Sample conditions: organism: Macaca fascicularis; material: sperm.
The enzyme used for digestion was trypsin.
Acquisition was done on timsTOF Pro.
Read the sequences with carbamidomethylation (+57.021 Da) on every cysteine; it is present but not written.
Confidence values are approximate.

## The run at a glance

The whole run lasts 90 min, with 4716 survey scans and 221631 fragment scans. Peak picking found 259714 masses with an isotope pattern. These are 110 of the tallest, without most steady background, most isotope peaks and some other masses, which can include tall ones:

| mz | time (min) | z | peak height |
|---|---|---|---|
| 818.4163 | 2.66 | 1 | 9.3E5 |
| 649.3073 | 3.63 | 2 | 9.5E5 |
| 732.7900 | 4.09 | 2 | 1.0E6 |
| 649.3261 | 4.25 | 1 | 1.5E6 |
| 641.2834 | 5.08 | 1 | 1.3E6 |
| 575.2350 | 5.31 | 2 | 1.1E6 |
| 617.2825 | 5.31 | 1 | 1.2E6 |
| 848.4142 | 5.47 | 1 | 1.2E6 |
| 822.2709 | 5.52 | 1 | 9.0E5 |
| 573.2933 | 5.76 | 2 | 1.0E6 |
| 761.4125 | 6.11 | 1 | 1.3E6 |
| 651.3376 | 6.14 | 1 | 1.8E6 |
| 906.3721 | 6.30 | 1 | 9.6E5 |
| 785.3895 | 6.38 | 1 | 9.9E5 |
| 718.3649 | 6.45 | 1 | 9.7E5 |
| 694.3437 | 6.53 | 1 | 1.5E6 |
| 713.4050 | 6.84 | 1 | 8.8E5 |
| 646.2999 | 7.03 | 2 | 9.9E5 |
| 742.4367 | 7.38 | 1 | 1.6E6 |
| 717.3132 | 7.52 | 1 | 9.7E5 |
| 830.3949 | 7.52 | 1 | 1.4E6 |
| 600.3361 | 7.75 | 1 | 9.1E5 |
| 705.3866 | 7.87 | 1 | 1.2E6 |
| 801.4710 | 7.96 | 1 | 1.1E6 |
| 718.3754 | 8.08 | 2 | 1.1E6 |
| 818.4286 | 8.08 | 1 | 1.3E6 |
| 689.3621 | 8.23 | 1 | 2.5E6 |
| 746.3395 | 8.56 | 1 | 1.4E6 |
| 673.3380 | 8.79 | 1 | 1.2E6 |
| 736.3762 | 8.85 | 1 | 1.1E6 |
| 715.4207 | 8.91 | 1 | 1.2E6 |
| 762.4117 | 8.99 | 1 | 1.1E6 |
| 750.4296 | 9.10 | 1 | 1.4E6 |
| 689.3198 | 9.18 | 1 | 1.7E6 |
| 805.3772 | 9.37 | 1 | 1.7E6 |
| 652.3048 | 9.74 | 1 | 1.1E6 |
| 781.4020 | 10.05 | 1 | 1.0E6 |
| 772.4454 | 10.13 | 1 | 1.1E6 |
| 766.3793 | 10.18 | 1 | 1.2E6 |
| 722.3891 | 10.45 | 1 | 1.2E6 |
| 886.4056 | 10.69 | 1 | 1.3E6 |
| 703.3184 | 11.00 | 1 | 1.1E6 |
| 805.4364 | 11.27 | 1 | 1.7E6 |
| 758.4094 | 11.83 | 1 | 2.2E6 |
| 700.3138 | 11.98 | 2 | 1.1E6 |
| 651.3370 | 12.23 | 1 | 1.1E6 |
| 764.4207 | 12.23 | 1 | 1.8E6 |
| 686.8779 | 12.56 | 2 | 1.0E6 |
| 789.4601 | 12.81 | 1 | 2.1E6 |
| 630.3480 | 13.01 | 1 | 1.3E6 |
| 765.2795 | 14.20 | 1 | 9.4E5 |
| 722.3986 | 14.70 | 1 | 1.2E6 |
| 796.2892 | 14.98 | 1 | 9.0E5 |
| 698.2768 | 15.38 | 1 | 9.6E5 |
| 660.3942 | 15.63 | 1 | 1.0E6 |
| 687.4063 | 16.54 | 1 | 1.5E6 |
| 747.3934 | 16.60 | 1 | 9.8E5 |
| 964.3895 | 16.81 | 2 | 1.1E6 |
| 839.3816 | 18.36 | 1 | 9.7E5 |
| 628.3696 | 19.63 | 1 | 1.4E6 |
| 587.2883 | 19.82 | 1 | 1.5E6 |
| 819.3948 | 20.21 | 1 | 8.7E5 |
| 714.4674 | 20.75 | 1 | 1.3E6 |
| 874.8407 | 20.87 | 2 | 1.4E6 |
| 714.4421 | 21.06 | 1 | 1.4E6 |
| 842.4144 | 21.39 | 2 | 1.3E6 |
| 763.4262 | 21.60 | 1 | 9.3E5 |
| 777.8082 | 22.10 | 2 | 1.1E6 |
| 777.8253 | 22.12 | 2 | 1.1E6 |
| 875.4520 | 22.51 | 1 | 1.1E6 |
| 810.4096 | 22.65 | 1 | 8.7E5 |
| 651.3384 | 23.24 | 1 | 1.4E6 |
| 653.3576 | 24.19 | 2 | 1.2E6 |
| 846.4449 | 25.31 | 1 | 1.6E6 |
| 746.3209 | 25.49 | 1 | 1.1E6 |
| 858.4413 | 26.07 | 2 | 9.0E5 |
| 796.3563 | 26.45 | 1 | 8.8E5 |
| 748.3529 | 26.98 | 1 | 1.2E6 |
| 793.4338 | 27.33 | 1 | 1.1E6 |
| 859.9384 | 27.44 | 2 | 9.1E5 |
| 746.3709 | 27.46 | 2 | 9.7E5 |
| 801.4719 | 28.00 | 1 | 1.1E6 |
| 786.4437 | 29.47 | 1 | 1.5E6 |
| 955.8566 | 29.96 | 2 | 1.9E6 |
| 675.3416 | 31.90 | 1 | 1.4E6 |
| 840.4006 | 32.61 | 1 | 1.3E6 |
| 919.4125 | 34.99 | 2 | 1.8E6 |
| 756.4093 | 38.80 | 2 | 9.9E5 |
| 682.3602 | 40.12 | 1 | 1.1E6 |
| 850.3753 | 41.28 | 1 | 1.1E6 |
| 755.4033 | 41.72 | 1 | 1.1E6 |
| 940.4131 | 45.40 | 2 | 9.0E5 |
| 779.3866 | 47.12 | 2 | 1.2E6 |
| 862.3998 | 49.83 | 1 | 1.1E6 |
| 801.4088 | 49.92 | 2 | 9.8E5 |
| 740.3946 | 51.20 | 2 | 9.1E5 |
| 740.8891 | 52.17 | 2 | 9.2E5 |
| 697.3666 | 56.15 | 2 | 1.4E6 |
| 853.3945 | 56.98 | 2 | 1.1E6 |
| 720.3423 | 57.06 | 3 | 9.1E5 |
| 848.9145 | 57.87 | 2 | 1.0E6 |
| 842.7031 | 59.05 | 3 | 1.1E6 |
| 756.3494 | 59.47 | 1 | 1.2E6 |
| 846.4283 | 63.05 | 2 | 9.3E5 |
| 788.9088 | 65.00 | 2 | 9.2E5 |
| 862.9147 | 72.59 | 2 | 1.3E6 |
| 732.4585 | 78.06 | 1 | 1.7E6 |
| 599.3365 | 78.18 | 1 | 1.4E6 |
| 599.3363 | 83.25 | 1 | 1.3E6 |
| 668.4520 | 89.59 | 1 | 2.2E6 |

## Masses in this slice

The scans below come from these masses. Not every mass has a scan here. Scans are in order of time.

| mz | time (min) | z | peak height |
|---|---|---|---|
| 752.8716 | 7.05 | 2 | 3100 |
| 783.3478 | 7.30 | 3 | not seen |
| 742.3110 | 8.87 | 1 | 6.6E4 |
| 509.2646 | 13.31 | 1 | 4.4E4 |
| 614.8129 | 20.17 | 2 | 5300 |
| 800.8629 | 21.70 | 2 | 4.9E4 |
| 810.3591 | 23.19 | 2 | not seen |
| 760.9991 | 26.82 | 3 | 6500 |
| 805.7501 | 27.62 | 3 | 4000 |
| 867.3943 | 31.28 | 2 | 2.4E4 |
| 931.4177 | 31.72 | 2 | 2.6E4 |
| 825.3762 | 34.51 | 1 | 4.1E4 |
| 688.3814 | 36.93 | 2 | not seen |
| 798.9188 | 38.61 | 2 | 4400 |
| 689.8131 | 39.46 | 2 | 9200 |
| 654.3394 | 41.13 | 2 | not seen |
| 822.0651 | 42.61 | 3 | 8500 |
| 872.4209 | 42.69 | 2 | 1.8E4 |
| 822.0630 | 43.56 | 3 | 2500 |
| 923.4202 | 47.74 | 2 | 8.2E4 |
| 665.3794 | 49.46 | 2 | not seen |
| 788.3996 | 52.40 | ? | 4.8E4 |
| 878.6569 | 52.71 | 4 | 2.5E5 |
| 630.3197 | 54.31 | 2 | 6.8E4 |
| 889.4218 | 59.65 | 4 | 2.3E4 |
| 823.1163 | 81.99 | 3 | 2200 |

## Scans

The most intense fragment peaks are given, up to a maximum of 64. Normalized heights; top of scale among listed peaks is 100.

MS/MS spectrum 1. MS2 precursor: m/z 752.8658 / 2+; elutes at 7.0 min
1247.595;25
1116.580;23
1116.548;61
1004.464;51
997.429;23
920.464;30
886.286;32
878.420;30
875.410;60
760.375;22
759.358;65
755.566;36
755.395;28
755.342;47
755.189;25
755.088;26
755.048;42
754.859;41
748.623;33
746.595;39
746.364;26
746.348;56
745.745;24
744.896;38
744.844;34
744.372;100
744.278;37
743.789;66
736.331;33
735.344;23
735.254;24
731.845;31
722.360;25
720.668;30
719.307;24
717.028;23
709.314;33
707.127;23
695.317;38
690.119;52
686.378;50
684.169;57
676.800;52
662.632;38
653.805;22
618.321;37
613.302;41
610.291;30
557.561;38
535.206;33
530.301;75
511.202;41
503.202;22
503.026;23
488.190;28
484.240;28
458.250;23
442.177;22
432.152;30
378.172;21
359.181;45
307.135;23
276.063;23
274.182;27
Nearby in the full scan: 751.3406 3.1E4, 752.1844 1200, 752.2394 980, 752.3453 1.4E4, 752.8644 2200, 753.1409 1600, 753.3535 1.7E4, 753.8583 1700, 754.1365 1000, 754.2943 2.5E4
Rank 1: KEMIQESEQQVR [near certain, 99%]
Assignments: 274.182 y2 | 530.301 y4 | 613.302 b5-NH3 | 744.372 p-NH3++ | 746.364 y6 | 759.358 b6 | 875.410 y7 | 1116.580 y9 | 1247.595 y10

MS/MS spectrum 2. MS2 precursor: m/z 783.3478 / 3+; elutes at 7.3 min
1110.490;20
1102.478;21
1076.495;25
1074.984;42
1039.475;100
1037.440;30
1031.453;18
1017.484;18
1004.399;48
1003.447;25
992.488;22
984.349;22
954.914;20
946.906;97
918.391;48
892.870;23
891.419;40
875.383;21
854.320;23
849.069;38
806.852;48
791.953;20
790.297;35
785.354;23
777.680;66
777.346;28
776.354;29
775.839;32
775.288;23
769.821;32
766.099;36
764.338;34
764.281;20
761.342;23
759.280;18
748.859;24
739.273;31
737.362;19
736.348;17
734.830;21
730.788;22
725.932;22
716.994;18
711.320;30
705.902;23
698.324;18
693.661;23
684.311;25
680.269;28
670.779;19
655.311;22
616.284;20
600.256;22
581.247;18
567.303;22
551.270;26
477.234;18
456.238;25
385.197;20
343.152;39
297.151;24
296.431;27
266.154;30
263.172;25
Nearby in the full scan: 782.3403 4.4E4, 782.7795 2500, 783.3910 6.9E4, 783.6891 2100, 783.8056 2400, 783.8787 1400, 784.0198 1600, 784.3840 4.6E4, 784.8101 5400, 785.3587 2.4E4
Rank 1: EAAALGSHGSCSTEVEKETQEK [toss-up, 60%]; else something else [toss-up, 40%]
Assignments: 343.152 b4 | 456.238 b5 | 551.270 y9-H2O++ | 616.284 y5-H2O | 670.779 b14-H2O++ | 776.354 b9-H2O | 777.346 p-H2O+++ | 777.680 p-NH3+++ | 891.419 y7 | 918.391 y16++ | 946.906 y17++ | 1003.447 y18++

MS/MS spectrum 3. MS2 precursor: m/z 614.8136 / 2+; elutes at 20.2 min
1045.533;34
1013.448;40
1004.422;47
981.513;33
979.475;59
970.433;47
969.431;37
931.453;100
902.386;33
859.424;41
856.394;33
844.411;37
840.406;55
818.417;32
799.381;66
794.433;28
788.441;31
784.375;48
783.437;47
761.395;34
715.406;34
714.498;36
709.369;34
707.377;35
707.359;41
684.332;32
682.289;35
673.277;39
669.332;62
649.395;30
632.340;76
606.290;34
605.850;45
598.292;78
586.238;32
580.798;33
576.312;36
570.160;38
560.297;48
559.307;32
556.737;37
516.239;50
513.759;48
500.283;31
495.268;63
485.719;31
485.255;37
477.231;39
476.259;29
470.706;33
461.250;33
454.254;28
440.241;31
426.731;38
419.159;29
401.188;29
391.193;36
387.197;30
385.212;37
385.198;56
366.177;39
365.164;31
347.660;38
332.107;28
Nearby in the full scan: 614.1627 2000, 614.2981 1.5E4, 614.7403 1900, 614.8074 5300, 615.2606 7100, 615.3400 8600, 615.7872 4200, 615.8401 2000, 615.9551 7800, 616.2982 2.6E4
Rank 1: PSISHFGENIK [likely, 70%]; else something else [long shot, 30%]
Assignments: 385.212 b4 | 513.759 y9-H2O++ | 560.297 y5 | 606.290 p-NH3++ | 669.332 b6 | 707.377 y6 | 844.411 y7 | 931.453 y8 | 969.431 b9

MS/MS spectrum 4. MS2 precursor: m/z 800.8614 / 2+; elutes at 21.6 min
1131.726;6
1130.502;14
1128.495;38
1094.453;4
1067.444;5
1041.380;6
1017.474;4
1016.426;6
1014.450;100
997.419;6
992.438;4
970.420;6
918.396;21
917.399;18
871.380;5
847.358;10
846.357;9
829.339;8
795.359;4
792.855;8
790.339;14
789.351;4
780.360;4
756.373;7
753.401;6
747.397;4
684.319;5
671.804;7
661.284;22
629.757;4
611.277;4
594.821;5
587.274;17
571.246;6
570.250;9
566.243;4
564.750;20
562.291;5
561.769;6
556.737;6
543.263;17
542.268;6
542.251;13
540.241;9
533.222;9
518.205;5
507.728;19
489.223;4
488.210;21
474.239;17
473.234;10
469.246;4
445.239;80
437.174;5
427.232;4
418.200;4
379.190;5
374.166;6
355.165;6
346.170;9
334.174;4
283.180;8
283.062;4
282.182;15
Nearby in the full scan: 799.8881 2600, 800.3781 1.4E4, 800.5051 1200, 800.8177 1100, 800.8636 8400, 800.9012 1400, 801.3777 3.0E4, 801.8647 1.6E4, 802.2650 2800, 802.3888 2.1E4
Rank 1: VD[-18.0106]LYNPAGQQDQDR [very likely, 85%]; else something else [long shot, 15%]
Assignments: 282.182 a3 | 374.166 internal D[-18.0106]LY | 418.200 y3 | 445.239 a4 | 473.234 b4 | 488.210 internal D[-18.0106]LYN | 507.728 y9++ | 533.222 y4 | 564.750 y10++ | 570.250 b5-NH3 | 587.274 b5 | 661.284 y5 | 684.319 b6 | 789.351 y6 | 795.359 b8-NH3 | 829.339 y7-NH3 | 846.357 y7 | 917.399 y8 | 918.396 y8 13C | 997.419 y9-NH3 | 1014.450 y9 | 1128.495 y10

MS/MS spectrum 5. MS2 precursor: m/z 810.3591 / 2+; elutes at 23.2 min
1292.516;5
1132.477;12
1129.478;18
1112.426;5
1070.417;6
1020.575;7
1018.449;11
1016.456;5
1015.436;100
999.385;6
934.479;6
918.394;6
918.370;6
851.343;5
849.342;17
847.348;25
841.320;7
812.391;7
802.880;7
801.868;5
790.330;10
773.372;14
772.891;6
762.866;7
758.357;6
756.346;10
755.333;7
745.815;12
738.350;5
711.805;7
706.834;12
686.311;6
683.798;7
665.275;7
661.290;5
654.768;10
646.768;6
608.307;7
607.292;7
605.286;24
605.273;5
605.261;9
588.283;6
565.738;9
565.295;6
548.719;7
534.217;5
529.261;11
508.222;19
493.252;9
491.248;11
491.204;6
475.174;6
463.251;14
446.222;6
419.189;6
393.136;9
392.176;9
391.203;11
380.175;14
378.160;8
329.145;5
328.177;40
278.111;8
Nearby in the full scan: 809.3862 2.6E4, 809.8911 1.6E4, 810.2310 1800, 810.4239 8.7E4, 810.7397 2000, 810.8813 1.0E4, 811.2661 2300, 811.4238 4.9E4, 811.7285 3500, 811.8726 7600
Rank 1: VDLYNPAGQQDQ[+0.9840]DR [very likely, 85%]; else VDLYNPAGQ[+0.9840]QDQDR [long shot, 10%]
The peaks do not settle the modification site.
Assignments under the best match: 419.189 y3 | 463.251 a4 | 491.248 b4 | 508.222 y9++ | 534.217 y4 | 605.286 b5 | 646.768 y11++ | 756.346 b7-NH3 | 773.372 b7 | 790.330 y6 | 801.868 p-NH3++ | 812.391 b8-H2O | 847.348 y7 | 918.394 y8 | 1015.436 y9 | 1129.478 y10 | 1292.516 y11

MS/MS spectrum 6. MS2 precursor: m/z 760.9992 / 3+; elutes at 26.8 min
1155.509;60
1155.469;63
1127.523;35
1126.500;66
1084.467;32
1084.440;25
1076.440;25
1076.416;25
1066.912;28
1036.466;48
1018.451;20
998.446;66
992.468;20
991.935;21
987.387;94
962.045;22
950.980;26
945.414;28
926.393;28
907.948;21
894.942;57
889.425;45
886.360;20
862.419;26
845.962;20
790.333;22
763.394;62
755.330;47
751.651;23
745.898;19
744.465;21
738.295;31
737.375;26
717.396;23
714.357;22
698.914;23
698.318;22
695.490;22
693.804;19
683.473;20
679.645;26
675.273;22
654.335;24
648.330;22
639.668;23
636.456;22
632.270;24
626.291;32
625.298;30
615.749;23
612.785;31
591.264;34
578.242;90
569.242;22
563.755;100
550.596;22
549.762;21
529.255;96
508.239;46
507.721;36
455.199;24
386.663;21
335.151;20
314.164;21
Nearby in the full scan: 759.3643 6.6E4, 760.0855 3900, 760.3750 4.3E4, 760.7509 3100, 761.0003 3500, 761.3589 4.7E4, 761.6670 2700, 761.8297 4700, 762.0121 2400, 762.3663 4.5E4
Rank 1: ISASEHPEFQPATSS[+79.9663]NEEIK [toss-up, 55%]; else ISASEHPEFQPATS[+79.9663]SNEEIK [long shot, 20%]; else something else [long shot, 25%]
The peaks do not settle the modification site.
Assignments under the best match: 529.255 y10-H3PO4++ | 563.755 b10++ | 569.242 y10-H2O++ | 578.242 y10++ | 625.298 b6 | 698.318 b13++ | 755.330 p-NH3+++ | 886.360 y7 | 889.425 y8-H3PO4 | 987.387 y8 | 991.935 y18-H3PO4++ | 998.446 b9 | 1084.467 y19++ | 1126.500 b10 | 1155.509 y10

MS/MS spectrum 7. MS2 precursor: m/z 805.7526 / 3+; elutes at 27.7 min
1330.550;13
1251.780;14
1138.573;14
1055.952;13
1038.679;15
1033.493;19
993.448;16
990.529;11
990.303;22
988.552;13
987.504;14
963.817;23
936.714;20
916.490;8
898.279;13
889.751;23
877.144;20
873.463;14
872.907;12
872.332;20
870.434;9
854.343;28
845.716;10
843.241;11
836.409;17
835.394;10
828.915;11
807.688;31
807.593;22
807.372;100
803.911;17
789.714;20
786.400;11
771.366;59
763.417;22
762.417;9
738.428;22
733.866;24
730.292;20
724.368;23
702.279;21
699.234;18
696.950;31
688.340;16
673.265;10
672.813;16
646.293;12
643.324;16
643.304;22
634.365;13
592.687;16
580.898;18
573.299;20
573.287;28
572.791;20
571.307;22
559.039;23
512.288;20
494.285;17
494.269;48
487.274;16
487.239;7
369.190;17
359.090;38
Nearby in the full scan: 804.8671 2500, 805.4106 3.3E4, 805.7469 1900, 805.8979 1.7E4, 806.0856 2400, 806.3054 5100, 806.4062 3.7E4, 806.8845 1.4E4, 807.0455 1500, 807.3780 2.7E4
Rank 1: VQHAVVQPGAYQPGLVQPGADQR [very likely, 90%]
Assignments: 494.269 b10++ | 634.365 b6 | 643.324 y6 | 762.417 b7 | 771.366 y7 | 870.434 y8 | 916.490 b9 | 990.529 y19++

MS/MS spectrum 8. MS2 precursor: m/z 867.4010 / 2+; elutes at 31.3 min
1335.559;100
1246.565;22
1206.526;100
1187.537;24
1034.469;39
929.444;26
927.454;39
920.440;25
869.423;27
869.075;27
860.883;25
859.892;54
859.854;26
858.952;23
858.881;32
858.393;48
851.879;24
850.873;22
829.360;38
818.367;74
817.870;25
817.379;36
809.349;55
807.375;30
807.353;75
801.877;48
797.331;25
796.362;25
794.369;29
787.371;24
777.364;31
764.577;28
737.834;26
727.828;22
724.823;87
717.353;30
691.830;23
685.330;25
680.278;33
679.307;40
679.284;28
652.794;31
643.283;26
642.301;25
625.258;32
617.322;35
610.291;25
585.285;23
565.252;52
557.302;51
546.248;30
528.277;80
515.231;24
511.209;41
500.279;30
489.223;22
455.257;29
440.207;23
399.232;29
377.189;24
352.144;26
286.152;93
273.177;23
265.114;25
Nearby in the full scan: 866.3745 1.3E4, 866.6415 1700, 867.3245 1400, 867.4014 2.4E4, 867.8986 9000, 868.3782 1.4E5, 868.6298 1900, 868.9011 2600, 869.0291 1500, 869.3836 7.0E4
Rank 1: VWLEGDNLQNSTDSR [near certain, 99%]
Assignments: 286.152 b2 | 399.232 b3 | 500.279 a4 | 528.277 b4 | 565.252 y5 | 679.307 y6 | 724.823 y13++ | 796.362 b7-H2O | 797.331 b7-NH3 | 807.353 y7 | 809.349 y14-NH3++ | 817.870 y14++ | 858.393 p-H2O++ | 858.881 p-NH3++ | 920.440 y8 | 927.454 b8 | 1034.469 y9 | 1206.526 y11 | 1335.559 y12

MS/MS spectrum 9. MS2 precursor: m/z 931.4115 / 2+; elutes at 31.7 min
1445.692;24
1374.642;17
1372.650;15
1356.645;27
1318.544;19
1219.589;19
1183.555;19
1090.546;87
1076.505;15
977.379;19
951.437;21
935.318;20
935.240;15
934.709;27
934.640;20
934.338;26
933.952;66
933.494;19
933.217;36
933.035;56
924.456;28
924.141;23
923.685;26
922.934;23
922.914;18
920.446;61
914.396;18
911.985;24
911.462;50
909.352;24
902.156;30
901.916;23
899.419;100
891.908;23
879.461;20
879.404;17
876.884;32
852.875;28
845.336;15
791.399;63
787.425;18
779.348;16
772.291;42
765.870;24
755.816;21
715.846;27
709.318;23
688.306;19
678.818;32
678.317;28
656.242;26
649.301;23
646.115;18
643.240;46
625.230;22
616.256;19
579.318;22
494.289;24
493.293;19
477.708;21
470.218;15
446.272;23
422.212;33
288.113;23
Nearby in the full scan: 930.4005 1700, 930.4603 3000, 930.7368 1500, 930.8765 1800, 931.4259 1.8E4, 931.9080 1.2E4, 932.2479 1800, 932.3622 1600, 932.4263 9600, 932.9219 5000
Rank 1: ASEM[+15.9949]AHEAVELTAAEMR [near certain, 99%]
Assignments: 288.113 b3 | 625.230 b6-H2O | 643.240 b6 | 678.317 y6 | 678.818 y12++ | 772.291 b7 | 779.348 y14-NH3++ | 791.399 y7 | 899.419 p-CH4SO++ | 920.446 y8 | 922.914 p-NH3++ | 1090.546 y10 | 1219.589 y11 | 1356.645 y12

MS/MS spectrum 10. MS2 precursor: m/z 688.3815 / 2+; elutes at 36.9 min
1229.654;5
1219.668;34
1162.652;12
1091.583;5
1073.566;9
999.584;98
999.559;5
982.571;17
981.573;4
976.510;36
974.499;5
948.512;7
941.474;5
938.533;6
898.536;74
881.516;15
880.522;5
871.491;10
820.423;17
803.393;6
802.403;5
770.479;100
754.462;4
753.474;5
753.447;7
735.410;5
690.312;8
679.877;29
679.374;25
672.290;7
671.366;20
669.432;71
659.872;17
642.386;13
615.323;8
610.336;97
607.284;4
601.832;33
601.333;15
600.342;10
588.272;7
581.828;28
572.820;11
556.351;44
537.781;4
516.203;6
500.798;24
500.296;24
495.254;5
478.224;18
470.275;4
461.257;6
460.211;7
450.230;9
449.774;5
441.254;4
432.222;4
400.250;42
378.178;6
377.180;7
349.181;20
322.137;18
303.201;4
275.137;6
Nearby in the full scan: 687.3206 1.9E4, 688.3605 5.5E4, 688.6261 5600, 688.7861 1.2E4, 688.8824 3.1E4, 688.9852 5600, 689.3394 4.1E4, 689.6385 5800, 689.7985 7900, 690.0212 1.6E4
Rank 1: GVGYTQTLRPGVK [near certain, 99%]
Assignments: 303.201 y3 | 322.137 internal GYT | 349.181 a4 | 377.180 b4 | 400.250 y4 | 441.254 y8-NH3++ | 449.774 y8++ | 450.230 a5 | 460.211 b5-H2O | 478.224 b5 | 500.296 y9++ | 500.798 y9++ 13C | 556.351 y5 | 572.820 y10-H2O++ | 581.828 y10++ | 588.272 b6-H2O | 601.333 y11-H2O++ | 601.832 y11-NH3++ | 610.336 y11++ | 615.323 b12++ | 659.872 y12++ | 669.432 y6 | 679.374 p-H2O++ | 679.877 p-NH3++ | 690.312 b7-NH3 | 753.447 y7-NH3 | 770.479 y7 | 802.403 b8-H2O | 803.393 b8-NH3 | 820.423 b8 | 880.522 y8-H2O | 881.516 y8-NH3 | 898.536 y8 | 948.512 a9 | 976.510 b9 | 981.573 y9-H2O | 982.571 y9-NH3 | 999.584 y9 | 1073.566 b10 | 1162.652 y10 | 1219.668 y11 | 1229.654 b12

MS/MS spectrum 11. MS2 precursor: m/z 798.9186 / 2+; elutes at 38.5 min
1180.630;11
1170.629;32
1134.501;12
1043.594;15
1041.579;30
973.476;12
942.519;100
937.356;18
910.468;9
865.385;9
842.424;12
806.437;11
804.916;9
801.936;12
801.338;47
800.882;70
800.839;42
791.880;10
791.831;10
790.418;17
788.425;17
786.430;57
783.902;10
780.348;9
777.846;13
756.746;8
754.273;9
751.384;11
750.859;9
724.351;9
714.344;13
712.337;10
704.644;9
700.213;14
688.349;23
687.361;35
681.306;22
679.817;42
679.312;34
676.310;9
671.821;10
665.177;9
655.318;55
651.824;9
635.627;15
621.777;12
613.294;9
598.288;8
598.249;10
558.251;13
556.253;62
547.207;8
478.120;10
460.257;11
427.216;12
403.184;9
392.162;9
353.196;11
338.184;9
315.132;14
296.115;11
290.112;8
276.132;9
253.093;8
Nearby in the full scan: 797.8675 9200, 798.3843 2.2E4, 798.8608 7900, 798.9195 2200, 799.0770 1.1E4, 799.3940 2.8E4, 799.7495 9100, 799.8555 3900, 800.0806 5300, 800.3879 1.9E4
Rank 1: PSEIEVGVVTVENPK [very likely, 85%]; else something else [long shot, 15%]
Assignments: 427.216 b4 | 556.253 b5 | 655.318 b6 | 687.361 y6 | 712.337 b7 | 786.430 y7 | 790.418 p-NH3++ | 910.468 b9 | 942.519 y9 | 1041.579 y10 | 1170.629 y11

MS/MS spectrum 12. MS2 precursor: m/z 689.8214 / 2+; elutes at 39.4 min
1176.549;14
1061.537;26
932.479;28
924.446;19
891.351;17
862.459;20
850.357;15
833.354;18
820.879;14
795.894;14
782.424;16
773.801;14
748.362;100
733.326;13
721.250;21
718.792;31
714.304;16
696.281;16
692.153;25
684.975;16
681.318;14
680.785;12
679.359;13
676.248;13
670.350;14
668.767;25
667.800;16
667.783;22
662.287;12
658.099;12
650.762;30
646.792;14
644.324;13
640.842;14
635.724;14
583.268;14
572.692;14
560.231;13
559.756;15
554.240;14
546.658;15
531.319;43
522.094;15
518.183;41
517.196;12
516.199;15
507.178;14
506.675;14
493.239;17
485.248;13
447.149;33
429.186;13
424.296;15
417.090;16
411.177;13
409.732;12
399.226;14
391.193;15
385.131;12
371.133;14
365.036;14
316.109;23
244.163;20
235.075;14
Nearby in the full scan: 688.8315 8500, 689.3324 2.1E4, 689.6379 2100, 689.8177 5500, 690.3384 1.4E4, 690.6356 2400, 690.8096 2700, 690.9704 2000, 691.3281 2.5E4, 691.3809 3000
Rank 1: MADEALGCGLVSR [near certain, 99%]
Assignments: 316.109 internal ADE | 447.149 b4 | 518.183 b5 | 531.319 y5 | 748.362 y7 | 932.479 y9 | 1061.537 y10 | 1176.549 y11

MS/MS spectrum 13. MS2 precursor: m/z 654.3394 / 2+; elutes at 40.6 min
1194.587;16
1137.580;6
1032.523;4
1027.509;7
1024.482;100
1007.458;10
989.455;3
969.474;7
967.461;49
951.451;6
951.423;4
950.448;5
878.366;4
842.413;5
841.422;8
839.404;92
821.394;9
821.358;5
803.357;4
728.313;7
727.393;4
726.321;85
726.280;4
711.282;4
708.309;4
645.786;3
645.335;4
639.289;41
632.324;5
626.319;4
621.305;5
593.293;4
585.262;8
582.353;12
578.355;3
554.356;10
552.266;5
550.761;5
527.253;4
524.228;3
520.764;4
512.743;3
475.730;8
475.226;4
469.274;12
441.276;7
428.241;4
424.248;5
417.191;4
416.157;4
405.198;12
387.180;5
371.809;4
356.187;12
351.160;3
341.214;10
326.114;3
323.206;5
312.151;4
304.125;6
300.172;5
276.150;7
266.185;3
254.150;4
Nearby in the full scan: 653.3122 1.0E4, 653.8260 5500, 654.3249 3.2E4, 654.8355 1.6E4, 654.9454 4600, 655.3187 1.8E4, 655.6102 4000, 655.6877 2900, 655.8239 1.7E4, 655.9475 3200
Rank 1: LGIGQISSFEEK [near certain, 99%]
Assignments: 266.185 b3-H2O | 276.150 y2 | 323.206 b4-H2O | 341.214 b4 | 356.187 internal GIGQ | 387.180 y3-H2O | 405.198 y3 | 441.276 a5 | 469.274 b5 | 475.226 y8-H2O++ | 512.743 y9++ | 552.266 y4 | 554.356 a6 | 582.353 b6 | 639.289 y5 | 645.335 p-H2O++ | 708.309 y6-H2O | 726.321 y6 | 821.394 y7-H2O | 839.404 y7 | 967.461 y8 | 1007.458 y9-NH3 | 1024.482 y9 | 1032.523 b10 | 1194.587 y11

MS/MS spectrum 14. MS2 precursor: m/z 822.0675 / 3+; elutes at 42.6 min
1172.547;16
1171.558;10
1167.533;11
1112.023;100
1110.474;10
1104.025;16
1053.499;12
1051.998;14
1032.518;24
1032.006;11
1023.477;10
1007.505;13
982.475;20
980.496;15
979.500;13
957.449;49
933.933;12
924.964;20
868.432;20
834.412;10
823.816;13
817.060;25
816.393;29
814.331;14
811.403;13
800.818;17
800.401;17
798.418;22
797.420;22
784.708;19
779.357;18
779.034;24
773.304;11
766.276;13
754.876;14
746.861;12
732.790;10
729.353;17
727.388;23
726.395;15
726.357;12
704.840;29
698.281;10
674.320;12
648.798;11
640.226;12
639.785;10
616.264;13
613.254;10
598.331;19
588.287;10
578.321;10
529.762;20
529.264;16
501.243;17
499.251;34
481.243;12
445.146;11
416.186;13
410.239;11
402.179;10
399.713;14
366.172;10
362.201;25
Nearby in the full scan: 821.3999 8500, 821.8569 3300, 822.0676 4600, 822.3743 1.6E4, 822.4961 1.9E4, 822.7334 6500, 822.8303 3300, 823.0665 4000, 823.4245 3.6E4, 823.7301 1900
Rank 1: LQCVDLHIISNDVCAQVHSQK [near certain, 99%]
Assignments: 362.201 y3 | 366.172 internal DLH | 402.179 b3 | 481.243 y4-H2O | 499.251 y4 | 501.243 b4 | 598.331 y5 | 616.264 b5 | 704.840 b12++ | 726.395 y6 | 729.353 b6 | 797.420 y7 | 798.418 y7 13C | 816.393 p-NH3+++ | 868.432 y15++ | 924.964 y16++ | 933.933 b16++ | 957.449 y8 | 979.500 b8 | 980.496 b8 13C | 982.475 y17++ | 1032.006 y18++ | 1051.998 b18++ | 1112.023 y19++ | 1167.533 y20-NH3++ | 1171.558 y10

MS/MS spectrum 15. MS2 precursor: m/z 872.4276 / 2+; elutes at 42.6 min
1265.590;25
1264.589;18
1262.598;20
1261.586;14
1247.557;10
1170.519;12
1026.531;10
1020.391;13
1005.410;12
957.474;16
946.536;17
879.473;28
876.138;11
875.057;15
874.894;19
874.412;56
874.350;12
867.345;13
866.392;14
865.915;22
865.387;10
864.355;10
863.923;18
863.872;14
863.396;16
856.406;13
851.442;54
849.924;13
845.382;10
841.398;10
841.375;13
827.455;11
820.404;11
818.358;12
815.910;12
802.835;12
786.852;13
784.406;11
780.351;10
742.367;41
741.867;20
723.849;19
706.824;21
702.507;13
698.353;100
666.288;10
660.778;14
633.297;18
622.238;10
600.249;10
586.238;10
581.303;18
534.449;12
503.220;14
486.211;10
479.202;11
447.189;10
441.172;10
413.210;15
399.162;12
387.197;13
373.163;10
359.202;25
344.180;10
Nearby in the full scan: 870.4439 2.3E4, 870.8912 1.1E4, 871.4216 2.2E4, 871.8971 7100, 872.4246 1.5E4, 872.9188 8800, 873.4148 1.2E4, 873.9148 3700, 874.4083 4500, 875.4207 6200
Rank 1: NFSPGQSFPASQAHLR [likely, 70%]; else something else [long shot, 30%]
Assignments: 503.220 b5 | 698.353 y13++ | 741.867 y14++ | 879.473 y8 | 1026.531 y9

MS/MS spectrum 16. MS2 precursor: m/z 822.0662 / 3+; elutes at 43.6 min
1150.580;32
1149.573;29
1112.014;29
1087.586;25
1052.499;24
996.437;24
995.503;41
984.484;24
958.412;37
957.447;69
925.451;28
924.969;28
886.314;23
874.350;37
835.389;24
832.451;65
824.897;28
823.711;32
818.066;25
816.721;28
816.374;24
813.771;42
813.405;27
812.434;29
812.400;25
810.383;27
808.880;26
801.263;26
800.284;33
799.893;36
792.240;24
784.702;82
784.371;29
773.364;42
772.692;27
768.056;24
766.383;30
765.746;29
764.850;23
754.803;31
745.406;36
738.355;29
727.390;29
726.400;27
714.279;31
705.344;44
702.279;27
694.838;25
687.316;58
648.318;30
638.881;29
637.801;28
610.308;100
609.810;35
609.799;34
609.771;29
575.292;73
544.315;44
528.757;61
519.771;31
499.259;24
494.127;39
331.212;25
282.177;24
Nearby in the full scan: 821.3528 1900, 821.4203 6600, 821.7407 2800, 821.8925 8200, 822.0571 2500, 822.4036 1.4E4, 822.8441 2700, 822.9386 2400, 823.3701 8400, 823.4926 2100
Same precursor as scan 14. Recurring here: scan 14's y4, y6, y8, y16++ and y19++.
Rank 1: LQCVDLHIISNDVCAQVHSQK [very likely, 90%]
Assignments: 499.259 y4 | 519.771 y9-H2O++ | 528.757 y9++ | 726.400 y6 | 784.371 y20+++ | 799.893 y14++ | 816.374 p-NH3+++ | 924.969 y16++ | 925.451 b16-NH3++ | 957.447 y8 | 1112.014 y19++

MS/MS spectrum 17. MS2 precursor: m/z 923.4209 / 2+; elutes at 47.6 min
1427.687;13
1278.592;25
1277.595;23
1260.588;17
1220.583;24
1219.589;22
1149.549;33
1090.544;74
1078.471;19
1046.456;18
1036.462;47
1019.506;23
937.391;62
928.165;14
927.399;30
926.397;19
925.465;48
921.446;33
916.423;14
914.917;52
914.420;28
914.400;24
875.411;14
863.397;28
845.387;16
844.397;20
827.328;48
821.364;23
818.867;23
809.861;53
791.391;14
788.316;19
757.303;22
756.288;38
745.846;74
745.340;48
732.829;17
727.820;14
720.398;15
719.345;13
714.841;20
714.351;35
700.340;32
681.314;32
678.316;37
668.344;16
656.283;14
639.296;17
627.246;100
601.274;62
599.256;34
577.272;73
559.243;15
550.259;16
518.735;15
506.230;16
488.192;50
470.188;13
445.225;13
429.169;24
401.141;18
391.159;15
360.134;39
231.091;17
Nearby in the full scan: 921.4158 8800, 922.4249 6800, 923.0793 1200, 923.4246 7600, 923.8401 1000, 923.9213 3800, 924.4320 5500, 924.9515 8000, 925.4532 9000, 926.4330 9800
Relative to scan 9, the neutral mass is about 15.98 Da lighter. The peaks in common include that scan's y6, y7, y10 and y11. Shifted by that mass: scan 9's b6 to 627.246.
Rank 1: ASEMAHEAVELTAAEMR [near certain, 99%]
Assignments: 401.141 b4-H2O | 506.230 y4 | 577.272 y5 | 599.256 a6 | 627.246 b6 | 678.316 y6 | 714.351 y13++ | 756.288 b7 | 791.391 y7 | 827.328 b8 | 844.397 y15++ | 914.420 p-H2O++ | 914.917 p-NH3++ | 926.397 b9 | 1019.506 y9 | 1090.544 y10 | 1219.589 y11 | 1220.583 y11 13C | 1427.687 y13

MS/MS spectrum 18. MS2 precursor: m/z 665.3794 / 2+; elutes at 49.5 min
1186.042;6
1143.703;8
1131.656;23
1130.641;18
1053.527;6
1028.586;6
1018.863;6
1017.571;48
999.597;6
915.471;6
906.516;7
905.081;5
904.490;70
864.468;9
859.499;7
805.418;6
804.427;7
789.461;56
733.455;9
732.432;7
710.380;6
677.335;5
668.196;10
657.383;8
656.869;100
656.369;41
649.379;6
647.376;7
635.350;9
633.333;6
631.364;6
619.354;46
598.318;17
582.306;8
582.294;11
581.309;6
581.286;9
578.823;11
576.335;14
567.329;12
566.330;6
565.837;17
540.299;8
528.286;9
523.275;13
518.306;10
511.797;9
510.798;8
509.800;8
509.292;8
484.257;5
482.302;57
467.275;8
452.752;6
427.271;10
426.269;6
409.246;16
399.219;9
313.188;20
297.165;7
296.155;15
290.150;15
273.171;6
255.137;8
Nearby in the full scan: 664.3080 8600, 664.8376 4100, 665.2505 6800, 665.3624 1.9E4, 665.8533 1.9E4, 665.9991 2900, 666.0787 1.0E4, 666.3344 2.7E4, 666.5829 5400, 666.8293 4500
Rank 1: QALLDGLHPLPR [near certain, 99%]
Assignments: 296.155 b3-NH3 | 313.188 b3 | 399.219 internal LLDG | 409.246 b4-NH3 | 426.269 b4 | 452.752 y8++ | 482.302 y4 | 509.292 y9++ | 523.275 b5-H2O | 565.837 y10++ | 581.286 b6-NH3 | 598.318 b6 | 619.354 y5 | 656.369 p-H2O++ | 656.869 p-NH3++ | 789.461 y7 | 904.490 y8 | 1017.571 y9 | 1130.641 y10

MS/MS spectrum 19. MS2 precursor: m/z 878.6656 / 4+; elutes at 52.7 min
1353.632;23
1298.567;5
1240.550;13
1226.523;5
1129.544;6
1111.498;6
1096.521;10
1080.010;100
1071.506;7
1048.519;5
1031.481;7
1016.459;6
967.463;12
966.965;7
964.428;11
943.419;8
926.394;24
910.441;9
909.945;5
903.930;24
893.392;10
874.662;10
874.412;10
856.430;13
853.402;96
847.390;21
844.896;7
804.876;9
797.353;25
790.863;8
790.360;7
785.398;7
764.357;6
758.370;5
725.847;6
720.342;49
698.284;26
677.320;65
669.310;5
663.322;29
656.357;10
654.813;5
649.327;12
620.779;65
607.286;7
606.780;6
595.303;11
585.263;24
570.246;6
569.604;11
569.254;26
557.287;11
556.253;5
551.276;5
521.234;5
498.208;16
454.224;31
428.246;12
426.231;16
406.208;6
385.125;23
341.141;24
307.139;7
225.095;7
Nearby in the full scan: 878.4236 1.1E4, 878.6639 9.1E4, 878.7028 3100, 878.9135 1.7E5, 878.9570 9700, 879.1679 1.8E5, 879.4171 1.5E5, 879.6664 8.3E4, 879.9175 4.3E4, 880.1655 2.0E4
Rank 1: SHCIAEVEKDAIPENLPPLTADFAEDKDVCK [near certain, 99%]
Assignments: 225.095 b2 | 307.139 y2 | 341.141 internal PEN | 385.125 b3 | 406.208 y3 | 428.246 internal KDAI | 454.224 internal IPEN | 498.208 b4 | 521.234 y4 | 551.276 internal PENLP | 556.253 y9++ | 585.263 b10++ | 595.303 internal PPLTAD | 620.779 b11++ | 649.327 y5 | 677.320 b12++ | 698.284 b6 | 720.342 y19+++ | 725.847 b13++ | 764.357 y6 | 790.360 b14++ | 790.863 b14++ 13C | 797.353 b7 | 804.876 y14++ | 847.390 b15++ | 853.402 y15++ | 874.412 p-NH3++++ | 874.662 p-NH3++++ 13C | 893.392 y7 | 903.930 b16++ | 909.945 y16++ | 910.441 y16++ 13C | 926.394 b8 | 964.428 y8 | 966.965 y17++ | 967.463 y17++ 13C | 1031.481 y18++ | 1048.519 b19-H2O++ | 1071.506 y19-NH3++ | 1080.010 y19++ | 1096.521 y29+++ | 1111.498 y9 | 1226.523 y10 | 1240.550 b11 | 1353.632 b12

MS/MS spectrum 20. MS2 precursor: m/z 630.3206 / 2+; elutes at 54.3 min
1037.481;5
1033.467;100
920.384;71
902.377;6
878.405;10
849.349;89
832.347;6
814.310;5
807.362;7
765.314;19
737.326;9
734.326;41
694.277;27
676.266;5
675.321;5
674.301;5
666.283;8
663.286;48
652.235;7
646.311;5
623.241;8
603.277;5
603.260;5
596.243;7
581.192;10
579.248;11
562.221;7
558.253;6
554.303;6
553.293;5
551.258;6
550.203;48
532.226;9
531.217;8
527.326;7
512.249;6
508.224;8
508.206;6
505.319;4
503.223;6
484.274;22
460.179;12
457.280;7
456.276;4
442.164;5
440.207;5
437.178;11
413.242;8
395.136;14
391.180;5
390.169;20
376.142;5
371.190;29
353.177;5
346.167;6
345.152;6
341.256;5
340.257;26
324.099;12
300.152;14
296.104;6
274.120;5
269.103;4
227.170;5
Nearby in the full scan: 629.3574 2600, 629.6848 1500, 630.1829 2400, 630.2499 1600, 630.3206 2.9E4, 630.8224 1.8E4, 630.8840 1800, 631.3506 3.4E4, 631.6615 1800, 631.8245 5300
Rank 1: LILADALCYAH [near certain, 99%]
Assignments: 274.120 internal LC | 296.104 internal CY-CO | 300.152 internal LAD | 324.099 internal CY | 340.257 b3 | 371.190 internal LADA | 395.136 internal CYA | 460.179 internal DALC | 550.203 y4 | 663.286 y5 | 734.326 y6 | 849.349 y7 | 902.377 y8-H2O | 920.384 y8 | 1033.467 y9

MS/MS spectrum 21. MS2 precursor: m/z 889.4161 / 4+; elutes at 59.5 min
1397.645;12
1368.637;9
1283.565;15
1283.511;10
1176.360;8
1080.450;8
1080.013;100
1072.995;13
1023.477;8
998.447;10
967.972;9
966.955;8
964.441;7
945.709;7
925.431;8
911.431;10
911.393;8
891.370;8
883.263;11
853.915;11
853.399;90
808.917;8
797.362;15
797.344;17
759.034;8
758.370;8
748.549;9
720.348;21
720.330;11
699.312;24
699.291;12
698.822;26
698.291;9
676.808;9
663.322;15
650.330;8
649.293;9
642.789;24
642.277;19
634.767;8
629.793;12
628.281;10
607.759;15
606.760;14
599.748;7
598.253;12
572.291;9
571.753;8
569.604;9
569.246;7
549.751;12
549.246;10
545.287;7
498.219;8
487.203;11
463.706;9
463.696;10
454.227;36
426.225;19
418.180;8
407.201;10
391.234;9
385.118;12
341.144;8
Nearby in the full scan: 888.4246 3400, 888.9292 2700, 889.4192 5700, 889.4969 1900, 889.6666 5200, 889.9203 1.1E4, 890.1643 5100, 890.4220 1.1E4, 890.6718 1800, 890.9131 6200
Rank 1: SHCIAEVEK[+43.0058]DAIPENLPPLTADFAEDKDVCK [long shot, 35%]; else something else [likely, 65%]
Assignments: 341.144 internal PEN | 454.227 internal IPEN | 463.706 b8++ | 498.219 b4 | 549.246 b9++ | 549.751 b9++ 13C | 569.246 b5 | 598.253 b10-NH3++ | 606.760 b10++ | 642.277 b11++ | 649.293 y11++ | 698.291 b6 | 698.822 b12++ | 720.348 y19+++ | 797.362 b7 | 853.399 y15++ | 925.431 b16++ | 964.441 y8 | 966.955 y17++ | 1080.013 y19++ | 1080.450 b9-NH3 | 1283.565 b11

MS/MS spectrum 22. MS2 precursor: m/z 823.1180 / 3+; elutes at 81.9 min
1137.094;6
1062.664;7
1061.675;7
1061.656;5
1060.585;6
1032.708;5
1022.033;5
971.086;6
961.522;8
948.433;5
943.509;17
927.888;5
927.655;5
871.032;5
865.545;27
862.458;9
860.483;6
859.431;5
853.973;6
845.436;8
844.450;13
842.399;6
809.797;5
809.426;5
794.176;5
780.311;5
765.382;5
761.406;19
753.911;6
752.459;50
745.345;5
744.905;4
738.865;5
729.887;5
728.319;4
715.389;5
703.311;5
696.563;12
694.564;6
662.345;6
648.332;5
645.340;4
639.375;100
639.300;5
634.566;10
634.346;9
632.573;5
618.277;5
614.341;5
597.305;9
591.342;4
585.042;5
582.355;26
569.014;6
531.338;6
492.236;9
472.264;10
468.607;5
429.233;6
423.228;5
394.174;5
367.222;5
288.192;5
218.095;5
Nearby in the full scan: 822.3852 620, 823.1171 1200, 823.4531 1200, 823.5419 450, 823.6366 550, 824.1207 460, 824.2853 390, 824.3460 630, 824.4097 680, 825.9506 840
Rank 1: FSSAVGLVTVVECGPVLLGPPLAGK [very likely, 90%]
Assignments: 429.233 internal TVVE | 492.236 b5 | 531.338 y11++ | 582.355 y6 | 634.346 a7 | 639.375 y7 | 662.345 b7 | 744.905 y15-H2O++ | 752.459 y8 | 753.911 y15++ | 761.406 b8 | 844.450 b9-H2O | 853.973 y17++ | 862.458 b9 | 865.545 y9 | 943.509 b10-H2O | 961.522 b10 | 1060.585 b11 | 1061.675 y11

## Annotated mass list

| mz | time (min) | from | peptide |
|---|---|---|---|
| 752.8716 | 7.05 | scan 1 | KEMIQESEQQVR |
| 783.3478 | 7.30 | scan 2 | EAAALGSHGSCSTEVEKETQEK (uncertain) |
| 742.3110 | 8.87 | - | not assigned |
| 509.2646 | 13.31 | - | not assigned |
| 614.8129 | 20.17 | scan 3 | PSISHFGENIK (uncertain) |
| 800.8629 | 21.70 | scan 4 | VD[-18.0106]LYNPAGQQDQDR |
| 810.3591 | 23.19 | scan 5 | VDLYNPAGQQDQ[+0.9840]DR (site uncertain) |
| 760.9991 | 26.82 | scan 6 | ISASEHPEFQPATSS[+79.9663]NEEIK (uncertain) |
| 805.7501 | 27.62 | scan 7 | VQHAVVQPGAYQPGLVQPGADQR |
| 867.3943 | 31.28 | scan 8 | VWLEGDNLQNSTDSR |
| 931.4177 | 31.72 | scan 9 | ASEM[+15.9949]AHEAVELTAAEMR |
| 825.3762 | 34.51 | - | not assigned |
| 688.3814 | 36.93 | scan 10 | GVGYTQTLRPGVK |
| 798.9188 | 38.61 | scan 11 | PSEIEVGVVTVENPK |
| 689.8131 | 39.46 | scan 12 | MADEALGCGLVSR |
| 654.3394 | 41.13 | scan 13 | LGIGQISSFEEK |
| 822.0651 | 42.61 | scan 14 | LQCVDLHIISNDVCAQVHSQK |
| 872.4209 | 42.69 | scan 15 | NFSPGQSFPASQAHLR (uncertain) |
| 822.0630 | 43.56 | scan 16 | LQCVDLHIISNDVCAQVHSQK |
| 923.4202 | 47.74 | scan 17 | ASEMAHEAVELTAAEMR |
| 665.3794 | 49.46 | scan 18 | QALLDGLHPLPR |
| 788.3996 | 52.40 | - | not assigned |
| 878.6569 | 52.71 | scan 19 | SHCIAEVEKDAIPENLPPLTADFAEDKDVCK |
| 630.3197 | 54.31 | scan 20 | LILADALCYAH |
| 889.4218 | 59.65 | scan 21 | SHCIAEVEK[+43.0058]DAIPENLPPLTADFAEDKDVCK (only a guess) |
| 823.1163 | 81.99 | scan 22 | FSSAVGLVTVVECGPVLLGPPLAGK |